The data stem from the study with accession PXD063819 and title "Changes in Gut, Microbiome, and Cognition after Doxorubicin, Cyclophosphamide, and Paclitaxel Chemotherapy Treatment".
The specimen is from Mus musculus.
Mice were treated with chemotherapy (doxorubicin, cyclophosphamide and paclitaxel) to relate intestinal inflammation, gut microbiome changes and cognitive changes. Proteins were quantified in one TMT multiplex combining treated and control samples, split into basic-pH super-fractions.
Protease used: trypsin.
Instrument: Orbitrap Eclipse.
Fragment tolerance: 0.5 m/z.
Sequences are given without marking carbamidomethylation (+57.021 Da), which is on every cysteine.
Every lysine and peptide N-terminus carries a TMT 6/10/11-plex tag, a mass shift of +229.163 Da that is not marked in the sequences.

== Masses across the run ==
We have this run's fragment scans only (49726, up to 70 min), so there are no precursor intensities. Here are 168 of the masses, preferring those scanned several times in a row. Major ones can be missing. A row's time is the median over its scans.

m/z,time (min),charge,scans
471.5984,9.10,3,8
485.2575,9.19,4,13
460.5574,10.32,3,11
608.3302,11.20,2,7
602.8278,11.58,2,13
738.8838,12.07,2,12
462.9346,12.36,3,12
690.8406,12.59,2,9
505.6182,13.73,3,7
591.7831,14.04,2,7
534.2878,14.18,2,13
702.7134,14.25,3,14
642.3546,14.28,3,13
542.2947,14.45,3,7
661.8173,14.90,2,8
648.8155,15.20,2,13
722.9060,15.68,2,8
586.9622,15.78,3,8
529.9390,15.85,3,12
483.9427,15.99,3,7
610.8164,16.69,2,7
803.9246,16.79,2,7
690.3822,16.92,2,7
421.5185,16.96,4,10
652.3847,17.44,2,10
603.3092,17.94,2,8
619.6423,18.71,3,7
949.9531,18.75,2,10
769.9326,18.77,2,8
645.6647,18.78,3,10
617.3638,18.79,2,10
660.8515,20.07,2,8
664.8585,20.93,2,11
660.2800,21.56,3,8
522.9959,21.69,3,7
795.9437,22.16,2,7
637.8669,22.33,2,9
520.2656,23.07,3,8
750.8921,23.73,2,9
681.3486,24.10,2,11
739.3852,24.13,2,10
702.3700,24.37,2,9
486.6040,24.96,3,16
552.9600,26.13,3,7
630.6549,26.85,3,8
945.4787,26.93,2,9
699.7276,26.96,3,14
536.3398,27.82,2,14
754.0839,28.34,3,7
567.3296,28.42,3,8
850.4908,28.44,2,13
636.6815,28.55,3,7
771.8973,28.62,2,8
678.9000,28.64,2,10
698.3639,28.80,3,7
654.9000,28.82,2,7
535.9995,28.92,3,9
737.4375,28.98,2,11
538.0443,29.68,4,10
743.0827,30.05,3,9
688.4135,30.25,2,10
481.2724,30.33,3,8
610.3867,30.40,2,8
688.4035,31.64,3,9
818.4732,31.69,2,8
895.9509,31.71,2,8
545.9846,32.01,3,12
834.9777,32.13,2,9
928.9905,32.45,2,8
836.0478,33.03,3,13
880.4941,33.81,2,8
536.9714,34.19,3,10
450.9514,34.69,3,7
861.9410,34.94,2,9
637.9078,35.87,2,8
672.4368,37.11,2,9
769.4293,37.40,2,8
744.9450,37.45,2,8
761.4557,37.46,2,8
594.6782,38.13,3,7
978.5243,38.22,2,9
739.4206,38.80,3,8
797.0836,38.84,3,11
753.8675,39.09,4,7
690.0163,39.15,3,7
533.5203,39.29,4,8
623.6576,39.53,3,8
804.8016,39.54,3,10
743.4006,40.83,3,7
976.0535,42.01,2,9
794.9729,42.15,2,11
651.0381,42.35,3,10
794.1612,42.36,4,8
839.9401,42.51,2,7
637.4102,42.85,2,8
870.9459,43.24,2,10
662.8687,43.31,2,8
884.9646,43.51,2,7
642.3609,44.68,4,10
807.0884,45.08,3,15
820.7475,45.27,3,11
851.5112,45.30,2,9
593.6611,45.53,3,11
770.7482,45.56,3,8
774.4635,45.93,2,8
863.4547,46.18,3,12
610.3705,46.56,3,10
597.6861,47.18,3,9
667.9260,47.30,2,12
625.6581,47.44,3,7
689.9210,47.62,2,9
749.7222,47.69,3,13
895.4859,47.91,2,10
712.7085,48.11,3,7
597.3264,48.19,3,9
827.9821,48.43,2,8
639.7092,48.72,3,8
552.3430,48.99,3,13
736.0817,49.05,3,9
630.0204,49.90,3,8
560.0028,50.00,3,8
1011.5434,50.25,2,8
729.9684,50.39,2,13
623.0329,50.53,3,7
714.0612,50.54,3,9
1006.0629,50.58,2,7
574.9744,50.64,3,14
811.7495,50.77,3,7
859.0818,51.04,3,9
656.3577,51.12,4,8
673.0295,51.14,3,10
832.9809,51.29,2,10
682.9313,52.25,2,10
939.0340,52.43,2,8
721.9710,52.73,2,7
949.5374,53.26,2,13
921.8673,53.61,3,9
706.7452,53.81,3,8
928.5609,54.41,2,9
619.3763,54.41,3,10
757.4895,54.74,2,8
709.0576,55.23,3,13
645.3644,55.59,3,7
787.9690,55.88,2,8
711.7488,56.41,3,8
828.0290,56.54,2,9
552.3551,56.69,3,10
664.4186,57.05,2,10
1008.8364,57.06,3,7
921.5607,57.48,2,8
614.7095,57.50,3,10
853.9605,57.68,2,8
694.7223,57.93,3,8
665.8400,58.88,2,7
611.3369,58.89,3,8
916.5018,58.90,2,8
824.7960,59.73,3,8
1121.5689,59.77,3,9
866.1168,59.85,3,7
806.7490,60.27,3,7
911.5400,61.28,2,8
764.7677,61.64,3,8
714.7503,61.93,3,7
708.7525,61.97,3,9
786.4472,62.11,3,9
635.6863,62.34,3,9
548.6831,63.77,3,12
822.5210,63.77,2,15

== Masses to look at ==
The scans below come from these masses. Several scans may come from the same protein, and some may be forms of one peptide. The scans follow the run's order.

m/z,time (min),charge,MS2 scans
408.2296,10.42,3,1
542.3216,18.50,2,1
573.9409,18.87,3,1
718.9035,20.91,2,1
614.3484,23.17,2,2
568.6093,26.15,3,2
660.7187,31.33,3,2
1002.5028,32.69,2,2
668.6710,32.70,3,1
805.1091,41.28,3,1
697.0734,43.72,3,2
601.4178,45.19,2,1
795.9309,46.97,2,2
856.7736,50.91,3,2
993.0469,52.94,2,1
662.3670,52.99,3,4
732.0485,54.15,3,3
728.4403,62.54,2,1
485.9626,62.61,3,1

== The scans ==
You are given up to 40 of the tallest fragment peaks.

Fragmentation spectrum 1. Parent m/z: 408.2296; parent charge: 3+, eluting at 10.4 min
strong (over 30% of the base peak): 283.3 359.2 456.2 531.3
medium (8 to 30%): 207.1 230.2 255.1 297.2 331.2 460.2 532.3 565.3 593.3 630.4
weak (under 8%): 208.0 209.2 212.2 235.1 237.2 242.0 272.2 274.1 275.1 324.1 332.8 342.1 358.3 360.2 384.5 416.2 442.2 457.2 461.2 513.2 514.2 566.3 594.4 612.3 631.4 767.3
Assigned peaks: 272.2 = y2, 460.2 = y4, 531.3 = y5, 630.4 = y6, 767.3 = y7, 384.5 = y7++, 456.2 = b2, 593.3 = b3, 297.2 = b3++, 255.1 = y2-NH3, 342.1 = y3-NH3, 513.2 = y5-H2O, 331.2 = a1, 565.3 = a3, 359.2 = y3 or b1, 457.2 = b2 isotope, 461.2 = y4 isotope, 532.3 = y5 isotope, 594.4 = b3 isotope, 631.4 = y6 isotope
Assignment: EPHVATSPR
Confidence: 99%

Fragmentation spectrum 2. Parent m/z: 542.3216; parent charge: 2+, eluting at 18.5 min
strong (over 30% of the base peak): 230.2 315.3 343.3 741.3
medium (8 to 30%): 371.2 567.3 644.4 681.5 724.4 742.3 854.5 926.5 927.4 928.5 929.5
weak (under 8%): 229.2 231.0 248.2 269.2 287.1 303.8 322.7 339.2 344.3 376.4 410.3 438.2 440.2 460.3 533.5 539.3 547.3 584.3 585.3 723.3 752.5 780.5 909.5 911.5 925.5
Assigned peaks: 460.3 = y4, 547.3 = y5, 644.4 = y6, 322.7 = y6++, 741.3 = y7, 371.2 = y7++, 343.3 = b1, 440.2 = b2, 681.5 = b5, 780.5 = b6, 909.5 = b7, 287.1 = y2-NH3, 723.3 = y7-H2O, 724.4 = y7-NH3, 315.3 = a1, 752.5 = a6, 533.5 = prec-H2O++, 742.3 = y7 isotope
Assignment: LPPSGVER
Confidence: 99%

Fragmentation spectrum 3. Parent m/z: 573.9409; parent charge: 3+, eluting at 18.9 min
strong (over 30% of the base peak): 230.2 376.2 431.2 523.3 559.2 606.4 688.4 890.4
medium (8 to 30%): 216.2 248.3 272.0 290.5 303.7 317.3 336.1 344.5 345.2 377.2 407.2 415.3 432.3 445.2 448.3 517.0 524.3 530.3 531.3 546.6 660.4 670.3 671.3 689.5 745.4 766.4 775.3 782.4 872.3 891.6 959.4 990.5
Assigned peaks: 376.2 = y1, 523.3 = y2, 670.3 = y3, 317.3 = b1, 431.2 = b2, 559.2 = b3, 688.4 = b4, 775.3 = b5, 890.4 = b6, 531.3 = a3, 517.0 = y6++ or b7-H2O++, 377.2 = y1 isotope, 432.3 = b2 isotope, 524.3 = y2 isotope, 689.5 = b4 isotope
Assignment: SNQESDCM(+15.99)FK
Confidence: 99%

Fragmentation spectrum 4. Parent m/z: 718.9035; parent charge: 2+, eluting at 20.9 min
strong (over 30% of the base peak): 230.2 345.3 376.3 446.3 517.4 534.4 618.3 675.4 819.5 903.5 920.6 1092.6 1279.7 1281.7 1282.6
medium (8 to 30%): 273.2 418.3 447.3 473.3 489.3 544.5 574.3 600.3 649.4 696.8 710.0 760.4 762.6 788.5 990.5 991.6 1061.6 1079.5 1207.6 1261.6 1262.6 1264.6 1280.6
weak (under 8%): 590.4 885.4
Assigned peaks: 376.3 = y1, 447.3 = y2, 534.4 = y3, 649.4 = y4, 762.6 = y5, 819.5 = y6, 920.6 = y7, 991.6 = y8, 1092.6 = y9, 345.3 = b1, 446.3 = b2, 517.4 = b3, 618.3 = b4, 675.4 = b5, 788.5 = b6, 903.5 = b7, 990.5 = b8, 1061.6 = b9, 600.3 = b4-H2O, 885.4 = b7-H2O, 418.3 = a2, 489.3 = a3, 590.4 = a4, 760.4 = a6, 710.0 = prec-H2O++
Assignment: DTATGLDSAK
Confidence: 99%

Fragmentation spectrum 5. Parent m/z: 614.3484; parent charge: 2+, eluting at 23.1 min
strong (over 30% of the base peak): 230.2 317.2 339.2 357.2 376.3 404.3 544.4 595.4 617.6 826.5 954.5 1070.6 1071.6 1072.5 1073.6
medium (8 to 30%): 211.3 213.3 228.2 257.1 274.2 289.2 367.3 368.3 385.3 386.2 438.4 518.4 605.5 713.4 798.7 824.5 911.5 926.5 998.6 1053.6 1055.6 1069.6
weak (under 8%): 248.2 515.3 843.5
Assigned peaks: 274.2 = y2, 515.3 = y4, 824.5 = y7, 911.5 = y8, 317.2 = b1, 404.3 = b2, 713.4 = b5, 826.5 = b6, 954.5 = b7, 1053.6 = b8, 257.1 = y2-NH3, 385.3 = y3-NH3, 595.4 = y5-NH3, 289.2 = a1, 376.3 = a2, 926.5 = a7, 605.5 = prec-H2O++
Assignment: SSPDPLQVR
Confidence: 99%

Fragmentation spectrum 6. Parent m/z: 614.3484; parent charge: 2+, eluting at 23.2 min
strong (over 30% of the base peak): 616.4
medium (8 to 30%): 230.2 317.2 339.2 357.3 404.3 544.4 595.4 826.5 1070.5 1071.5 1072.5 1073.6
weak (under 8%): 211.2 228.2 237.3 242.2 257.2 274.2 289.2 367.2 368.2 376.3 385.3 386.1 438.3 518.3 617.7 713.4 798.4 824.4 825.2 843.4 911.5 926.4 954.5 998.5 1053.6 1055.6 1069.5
The same precursor as scan 5 and at about the same time. The peaks in common include scan 5's b2, b5, b6, b7, b8, y2, y7 and y8.
Assigned peaks: 274.2 = y2, 824.4 = y7, 911.5 = y8, 317.2 = b1, 404.3 = b2, 616.4 = b4, 713.4 = b5, 826.5 = b6, 954.5 = b7, 1053.6 = b8, 257.2 = y2-NH3, 385.3 = y3-NH3, 595.4 = y5-NH3, 289.2 = a1, 376.3 = a2, 798.4 = a6
Assignment: SSPDPLQVR
Confidence: 99%

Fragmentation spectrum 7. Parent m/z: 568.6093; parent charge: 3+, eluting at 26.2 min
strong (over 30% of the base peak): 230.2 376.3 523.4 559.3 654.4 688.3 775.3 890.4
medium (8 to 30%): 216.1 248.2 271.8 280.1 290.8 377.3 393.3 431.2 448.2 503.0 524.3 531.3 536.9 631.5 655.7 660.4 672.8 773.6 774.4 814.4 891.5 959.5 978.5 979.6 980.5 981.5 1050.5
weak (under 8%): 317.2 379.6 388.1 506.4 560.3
Relative to scan 3, this peptide measures about 15.99 Da lighter. The peaks in common include that scan's b1, b2, b3, b4, b5, b6, y1 and y2. Moved by the same mass: scan 3's y3 to 654.4.
Assigned peaks: 376.3 = y1, 523.4 = y2, 654.4 = y3, 814.4 = y4, 317.2 = b1, 431.2 = b2, 216.1 = b2++, 559.3 = b3, 688.3 = b4, 775.3 = b5, 388.1 = b5++, 890.4 = b6, 1050.5 = b7, 506.4 = y2-NH3, 531.3 = a3, 660.4 = a4, 377.3 = y1 isotope, 524.3 = y2 isotope, 560.3 = b3 isotope, 891.5 = b6 isotope
Assignment: SNQESDCMFK
Confidence: 99%

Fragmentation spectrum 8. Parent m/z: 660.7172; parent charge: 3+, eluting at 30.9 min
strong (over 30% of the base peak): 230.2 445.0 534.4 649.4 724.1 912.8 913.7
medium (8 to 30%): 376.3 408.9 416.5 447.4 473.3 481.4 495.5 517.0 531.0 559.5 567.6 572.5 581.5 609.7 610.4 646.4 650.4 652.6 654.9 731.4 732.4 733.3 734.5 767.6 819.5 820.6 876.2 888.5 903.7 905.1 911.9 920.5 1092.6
Compared with scan 4, the neutral mass is about 543.34 Da heavier. The peaks in common include that scan's y1, y2, y3, y4, y6, y7 and y9. Shifted by that mass: scan 4's b1 to 888.5 (b3 here).
Assigned peaks: 376.3 = y1, 447.4 = y2, 534.4 = y3, 649.4 = y4, 819.5 = y6, 920.5 = y7, 1092.6 = y9, 888.5 = b3, 445.0 = b3++, 495.5 = b4++, 531.0 = b5++, 581.5 = b6++, 724.1 = b9++, 767.6 = b10++, 572.5 = b6-H2O++, 654.9 = prec-H2O+++, 650.4 = y4 isotope, 820.6 = y6 isotope
Assignment: WKDTATGLDSAK
Confidence: 99%

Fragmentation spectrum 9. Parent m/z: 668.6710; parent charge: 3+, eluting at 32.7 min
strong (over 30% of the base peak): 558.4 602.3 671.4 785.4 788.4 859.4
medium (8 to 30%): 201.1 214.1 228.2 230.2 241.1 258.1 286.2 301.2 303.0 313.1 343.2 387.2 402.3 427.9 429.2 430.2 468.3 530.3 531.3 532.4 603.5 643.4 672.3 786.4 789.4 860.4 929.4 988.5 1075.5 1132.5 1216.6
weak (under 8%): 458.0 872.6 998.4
Assigned peaks: 303.0 = y2, 402.3 = y3, 531.3 = y4, 602.3 = y5, 788.4 = y6, 859.4 = y7, 988.5 = y8, 1075.5 = y9, 1132.5 = y10, 301.2 = b1, 429.2 = b2, 558.4 = b3, 671.4 = b4, 785.4 = b5, 872.6 = b6, 929.4 = b7, 1216.6 = b10, 286.2 = y2-NH3, 998.4 = b8-H2O, 530.3 = a3, 643.4 = a4, 430.2 = b2 isotope, 532.4 = y4 isotope, 603.5 = y5 isotope, 672.3 = b4 isotope, 786.4 = b5 isotope, 789.4 = y6 isotope, 860.4 = y7 isotope
Assignment: AQEINSGSEAWAEVQR
Confidence: 99%

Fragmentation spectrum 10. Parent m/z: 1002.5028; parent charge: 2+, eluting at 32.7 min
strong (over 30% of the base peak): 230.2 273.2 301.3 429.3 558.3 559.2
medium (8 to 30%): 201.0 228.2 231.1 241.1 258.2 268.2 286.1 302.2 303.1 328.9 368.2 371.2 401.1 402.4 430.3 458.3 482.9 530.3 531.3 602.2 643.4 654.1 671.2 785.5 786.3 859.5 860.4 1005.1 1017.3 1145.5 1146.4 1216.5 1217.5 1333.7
The same neutral mass as scan 9, in a different charge state and at about the same time. Shared peaks include scan 9's b2, b3, b4, b5, b10, y3, y5 and y7.
Assigned peaks: 402.4 = y3, 602.2 = y5, 859.5 = y7, 1333.7 = y12, 301.3 = b1, 429.3 = b2, 558.3 = b3, 671.2 = b4, 785.5 = b5, 1145.5 = b9, 1216.5 = b10, 286.1 = y2-NH3, 273.2 = a1, 530.3 = a3, 643.4 = a4, 430.3 = b2 isotope, 1217.5 = b10 isotope
Assignment: AQEINSGSEAWAEVQR
Confidence: 99%

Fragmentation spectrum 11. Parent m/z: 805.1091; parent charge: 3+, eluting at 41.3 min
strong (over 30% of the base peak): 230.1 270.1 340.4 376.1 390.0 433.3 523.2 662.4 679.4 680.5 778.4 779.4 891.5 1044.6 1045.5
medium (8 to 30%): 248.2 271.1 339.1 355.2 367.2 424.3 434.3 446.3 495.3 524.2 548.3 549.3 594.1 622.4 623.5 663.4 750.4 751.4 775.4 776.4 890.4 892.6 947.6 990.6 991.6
Assigned peaks: 376.1 = y1, 433.3 = y2, 548.3 = y3, 662.4 = y4, 775.4 = y5, 890.4 = y6, 947.6 = y7, 1044.6 = y8, 367.2 = b1, 424.3 = b2, 622.4 = b4, 679.4 = b5, 340.4 = b5++, 778.4 = b6, 390.0 = b6++, 891.5 = b7, 446.3 = b7++, 990.6 = b8, 339.1 = a1, 495.3 = a3, 523.2 = b3 or y8++, 434.3 = y2 isotope, 623.5 = b4 isotope, 663.4 = y4 isotope, 680.5 = b5 isotope, 776.4 = y5 isotope, 779.4 = b6 isotope, 892.6 = b7 isotope, 991.6 = b8 isotope, 1045.5 = y8 isotope
Assignment: HGVVGVLVYTDPGDINDGK
Confidence: 99%

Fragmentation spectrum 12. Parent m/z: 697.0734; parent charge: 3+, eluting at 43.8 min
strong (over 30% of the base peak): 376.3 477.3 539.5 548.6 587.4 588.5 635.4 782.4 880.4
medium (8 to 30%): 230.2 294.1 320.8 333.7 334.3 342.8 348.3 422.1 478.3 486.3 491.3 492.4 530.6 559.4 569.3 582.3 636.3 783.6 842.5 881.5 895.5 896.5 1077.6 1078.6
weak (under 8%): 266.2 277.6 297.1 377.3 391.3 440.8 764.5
Assigned peaks: 376.3 = y1, 477.3 = y2, 635.4 = y4, 782.4 = y5, 486.3 = b3, 587.4 = b4, 294.1 = b4++, 342.8 = b5++, 391.3 = b6++, 880.4 = b7, 440.8 = b7++, 548.6 = b9++, 569.3 = b4-H2O, 1077.6 = b9-H2O, 539.5 = b9-H2O++, 895.5 = y6 or y15++, 377.3 = y1 isotope, 478.3 = y2 isotope, 588.5 = b4 isotope, 636.3 = y4 isotope, 783.6 = y5 isotope, 881.5 = b7 isotope, 1078.6 = b9-H2O isotope
Assignment: AQGTPPVQSVIFSATK
Confidence: 99%

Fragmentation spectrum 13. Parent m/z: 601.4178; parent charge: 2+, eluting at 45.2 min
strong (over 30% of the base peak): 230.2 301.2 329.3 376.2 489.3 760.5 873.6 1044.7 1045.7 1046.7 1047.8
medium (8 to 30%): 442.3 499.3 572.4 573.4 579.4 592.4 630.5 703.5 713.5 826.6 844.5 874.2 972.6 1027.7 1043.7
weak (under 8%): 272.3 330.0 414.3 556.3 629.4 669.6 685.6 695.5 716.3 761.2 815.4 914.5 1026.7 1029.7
Assigned peaks: 376.2 = y1, 489.3 = y2, 703.5 = y4, 760.5 = y5, 873.6 = y6, 329.3 = b1, 442.3 = b2, 499.3 = b3, 713.5 = b5, 826.6 = b6, 695.5 = b5-H2O, 301.2 = a1, 414.3 = a2, 572.4 = a4, 592.4 = prec-H2O++
Assignment: VLGTLLK
Confidence: 99%

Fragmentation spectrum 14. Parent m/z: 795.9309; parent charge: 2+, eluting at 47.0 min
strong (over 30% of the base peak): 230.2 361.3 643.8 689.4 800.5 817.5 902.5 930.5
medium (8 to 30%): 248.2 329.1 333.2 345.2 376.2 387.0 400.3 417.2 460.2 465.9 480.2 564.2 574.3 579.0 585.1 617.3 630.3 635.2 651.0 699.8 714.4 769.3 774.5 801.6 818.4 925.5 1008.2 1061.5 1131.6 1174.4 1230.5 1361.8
Assigned peaks: 417.2 = y3, 774.5 = y6, 902.5 = y7, 1131.6 = y9, 1230.5 = y10, 361.3 = b1, 460.2 = b2, 574.3 = b3, 689.4 = b4, 817.5 = b5, 930.5 = b6, 1061.5 = b7, 1174.4 = b8, 400.3 = y3-NH3, 333.2 = a1, 818.4 = b5 isotope
Assignment: MVNDQLMLLER
Confidence: 99%

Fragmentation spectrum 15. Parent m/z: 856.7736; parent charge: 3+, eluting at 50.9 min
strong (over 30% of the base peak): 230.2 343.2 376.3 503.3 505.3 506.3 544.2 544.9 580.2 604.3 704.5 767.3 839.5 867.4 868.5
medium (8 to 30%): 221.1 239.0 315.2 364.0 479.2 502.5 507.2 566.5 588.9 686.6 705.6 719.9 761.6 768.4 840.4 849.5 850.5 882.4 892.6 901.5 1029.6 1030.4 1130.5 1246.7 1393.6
Assigned peaks: 376.3 = y1, 505.3 = y2, 604.3 = y3, 767.3 = y4, 882.4 = y5, 1029.6 = y6, 1130.5 = y7, 343.2 = b1, 506.3 = b2, 704.5 = b4, 867.4 = b5, 503.3 = b6++, 588.9 = b8++, 719.9 = b10++, 901.5 = b13++, 849.5 = b5-H2O, 761.6 = b11-H2O++, 892.6 = b13-H2O++, 315.2 = a1, 839.5 = a5, 507.2 = b2 isotope, 705.6 = b4 isotope, 768.4 = y4 isotope, 868.5 = b5 isotope, 1030.4 = y6 isotope
Assignment: IYPTYHTAFDTFDYVEK
Confidence: 99%

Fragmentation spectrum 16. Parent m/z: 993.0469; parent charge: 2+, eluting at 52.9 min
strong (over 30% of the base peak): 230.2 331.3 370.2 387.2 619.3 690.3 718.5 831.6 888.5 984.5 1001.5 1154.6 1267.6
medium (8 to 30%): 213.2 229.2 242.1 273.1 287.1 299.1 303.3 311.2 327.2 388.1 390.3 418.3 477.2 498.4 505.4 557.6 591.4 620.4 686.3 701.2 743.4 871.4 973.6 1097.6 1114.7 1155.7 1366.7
Assigned peaks: 387.2 = y3, 686.3 = y6, 743.4 = y7, 984.5 = y9, 1097.6 = y10, 1154.6 = y11, 1267.6 = y12, 1366.7 = y13, 331.3 = b1, 418.3 = b2, 505.4 = b3, 619.3 = b4, 718.5 = b5, 831.6 = b6, 888.5 = b7, 1001.5 = b8, 1114.7 = b9, 273.1 = y2-NH3, 370.2 = y3-NH3, 303.3 = a1, 390.3 = a2, 477.2 = a3, 591.4 = a4, 973.6 = a8, 871.4 = y8 or b7-NH3, 388.1 = y3 isotope, 620.4 = b4 isotope, 1155.7 = y11 isotope
Assignment: TSSNVLGIIQGAVEPDR
Confidence: 99%

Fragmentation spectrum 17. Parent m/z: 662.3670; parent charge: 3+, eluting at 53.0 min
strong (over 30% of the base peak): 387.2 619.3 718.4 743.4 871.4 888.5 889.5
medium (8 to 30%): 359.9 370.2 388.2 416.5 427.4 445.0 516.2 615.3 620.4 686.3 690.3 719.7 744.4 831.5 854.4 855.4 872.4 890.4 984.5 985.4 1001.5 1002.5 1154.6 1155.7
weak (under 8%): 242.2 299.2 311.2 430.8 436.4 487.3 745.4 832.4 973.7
Same neutral mass as scan 16, in a different charge state and at about the same time. Recurring here: scan 16's b6, b7, b8, y3, y6, y7, y9 and y11.
Assigned peaks: 387.2 = y3, 516.2 = y4, 615.3 = y5, 686.3 = y6, 743.4 = y7, 871.4 = y8, 436.4 = y8++, 984.5 = y9, 1154.6 = y11, 619.3 = b4, 718.4 = b5, 359.9 = b5++, 831.5 = b6, 888.5 = b7, 445.0 = b7++, 1001.5 = b8, 370.2 = y3-NH3, 299.2 = y5-H2O++, 854.4 = y8-NH3, 427.4 = y8-H2O++, 487.3 = b3-H2O, 388.2 = y3 isotope, 620.4 = b4 isotope, 744.4 = y7 isotope, 832.4 = b6 isotope, 872.4 = y8 isotope, 889.5 = b7 isotope, 1002.5 = b8 isotope, 1155.7 = y11 isotope
Assignment: TSSNVLGIIQGAVEPDR
Confidence: 99%

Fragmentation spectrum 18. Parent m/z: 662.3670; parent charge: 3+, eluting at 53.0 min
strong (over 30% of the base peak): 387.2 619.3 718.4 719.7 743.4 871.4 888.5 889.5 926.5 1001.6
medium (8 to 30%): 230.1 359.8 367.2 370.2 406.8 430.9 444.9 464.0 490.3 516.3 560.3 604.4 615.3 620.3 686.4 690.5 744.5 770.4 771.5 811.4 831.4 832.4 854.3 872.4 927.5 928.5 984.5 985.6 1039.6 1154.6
Same precursor as scan 17 and at about the same time. The peaks in common include that scan's y3, y4, y5, y6, y7, y8, y9 and y11.
Assigned peaks: 387.2 = y3, 516.3 = y4, 615.3 = y5, 686.4 = y6, 743.4 = y7, 871.4 = y8, 984.5 = y9, 1154.6 = y11, 619.3 = b4, 718.4 = b5, 359.8 = b5++, 831.4 = b6, 888.5 = b7, 444.9 = b7++, 1001.6 = b8, 370.2 = y3-NH3, 854.3 = y8-NH3, 620.3 = b4 isotope, 744.5 = y7 isotope, 872.4 = y8 isotope, 889.5 = b7 isotope, 985.6 = y9 isotope
Assignment: TSSNVLGIIQGAVEPDR
Confidence: 99%

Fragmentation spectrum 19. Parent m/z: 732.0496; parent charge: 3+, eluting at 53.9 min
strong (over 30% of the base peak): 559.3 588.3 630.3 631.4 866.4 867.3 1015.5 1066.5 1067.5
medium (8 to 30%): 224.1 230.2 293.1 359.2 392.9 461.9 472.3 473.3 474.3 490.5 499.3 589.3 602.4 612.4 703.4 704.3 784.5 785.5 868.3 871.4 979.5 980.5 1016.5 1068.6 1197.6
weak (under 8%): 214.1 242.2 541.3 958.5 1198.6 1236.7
Assigned peaks: 474.3 = y3, 588.3 = y4, 703.4 = y5, 866.4 = y6, 979.5 = y7, 490.5 = y7++, 1066.5 = y8, 1236.7 = y10, 359.2 = b1, 472.3 = b2, 559.3 = b3, 630.3 = b4, 784.5 = b6, 392.9 = b6++, 871.4 = b7, 958.5 = b8, 1015.5 = b9, 541.3 = b3-H2O, 612.4 = b4-H2O, 499.3 = b9-H2O++, 1197.6 = b11-H2O, 602.4 = a4, 589.3 = y4 isotope, 631.4 = b4 isotope, 704.3 = y5 isotope, 785.5 = b6 isotope, 867.3 = y6 isotope, 980.5 = y7 isotope, 1016.5 = b9 isotope, 1067.5 = y8 isotope, 1198.6 = b11-H2O isotope
Assignment: EISAPGSSGLSIYDNWIR
Confidence: 99%

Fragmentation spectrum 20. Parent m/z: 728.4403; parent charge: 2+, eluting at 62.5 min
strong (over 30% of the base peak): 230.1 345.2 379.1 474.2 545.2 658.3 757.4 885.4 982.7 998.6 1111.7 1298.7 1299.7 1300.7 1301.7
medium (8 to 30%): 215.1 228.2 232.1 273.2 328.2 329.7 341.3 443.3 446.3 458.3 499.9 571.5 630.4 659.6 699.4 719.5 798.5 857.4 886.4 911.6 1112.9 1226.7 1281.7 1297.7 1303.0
Assigned peaks: 232.1 = y2, 458.3 = y4, 571.5 = y5, 699.4 = y6, 798.5 = y7, 911.6 = y8, 982.7 = y9, 1111.7 = y10, 474.2 = b2, 545.2 = b3, 658.3 = b4, 757.4 = b5, 885.4 = b6, 998.6 = b7, 1281.7 = b10, 215.1 = y2-NH3, 328.2 = y3-NH3, 446.3 = a2, 630.4 = a4, 345.2 = y3 or b1, 719.5 = prec-H2O++, 886.4 = b6 isotope
Assignment: DEALVQLLLGR
Confidence: 99%

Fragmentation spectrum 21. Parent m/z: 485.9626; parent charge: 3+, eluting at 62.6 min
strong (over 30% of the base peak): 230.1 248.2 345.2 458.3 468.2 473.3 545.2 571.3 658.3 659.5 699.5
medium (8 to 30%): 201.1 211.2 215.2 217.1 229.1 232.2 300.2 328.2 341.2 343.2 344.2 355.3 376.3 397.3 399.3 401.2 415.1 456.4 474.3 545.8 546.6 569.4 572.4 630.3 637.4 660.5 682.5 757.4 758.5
The same neutral mass as scan 20, at another charge and at about the same time. Shared peaks include scan 20's b3, b4, b5, y2, y4, y5 and y6.
Assigned peaks: 232.2 = y2, 458.3 = y4, 571.3 = y5, 699.5 = y6, 456.4 = y8++, 545.2 = b3, 658.3 = b4, 757.4 = b5, 328.2 = y3-NH3, 345.2 = y3 or b1, 572.4 = y5 isotope, 659.5 = b4 isotope, 758.5 = b5 isotope
Assignment: DEALVQLLLGR
Confidence: 99%

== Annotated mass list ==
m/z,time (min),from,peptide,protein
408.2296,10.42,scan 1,EPHVATSPR,Naaladl1
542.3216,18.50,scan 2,LPPSGVER,Naaladl1
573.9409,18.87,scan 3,SNQESDCM(+15.99)FK,Pgp
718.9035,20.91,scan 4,DTATGLDSAK,Naaladl1
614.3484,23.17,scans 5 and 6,SSPDPLQVR,Naaladl1
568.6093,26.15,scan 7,SNQESDCMFK,Pgp
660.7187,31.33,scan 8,WKDTATGLDSAK,Naaladl1
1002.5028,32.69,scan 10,AQEINSGSEAWAEVQR,Naaladl1
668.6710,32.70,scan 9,AQEINSGSEAWAEVQR,Naaladl1
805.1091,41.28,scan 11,HGVVGVLVYTDPGDINDGK,Naaladl1
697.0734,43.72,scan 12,AQGTPPVQSVIFSATK,Naaladl1
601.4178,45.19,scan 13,VLGTLLK,Naaladl1
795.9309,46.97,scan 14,MVNDQLMLLER,Naaladl1
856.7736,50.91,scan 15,IYPTYHTAFDTFDYVEK,Naaladl1
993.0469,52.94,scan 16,TSSNVLGIIQGAVEPDR,Naaladl1
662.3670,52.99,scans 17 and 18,TSSNVLGIIQGAVEPDR,Naaladl1
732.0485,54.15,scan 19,EISAPGSSGLSIYDNWIR,Naaladl1
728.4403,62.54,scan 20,DEALVQLLLGR,Naaladl1
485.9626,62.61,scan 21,DEALVQLLLGR,Naaladl1

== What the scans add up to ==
- Scans 1, 2, 4, 5, 6, 8, 9, 10, 11, 12, 13, 14, 15, 16, 17, 18, 19, 20 and 21: 14 peptides of Aminopeptidase NAALADL1 (Naaladl1, Q7M758). These scans cover residues 72-103, 213-231, 244-251, 350-366, 397-403, 461-494, 545-561, 650-669 and 708-723 of its 745 residues.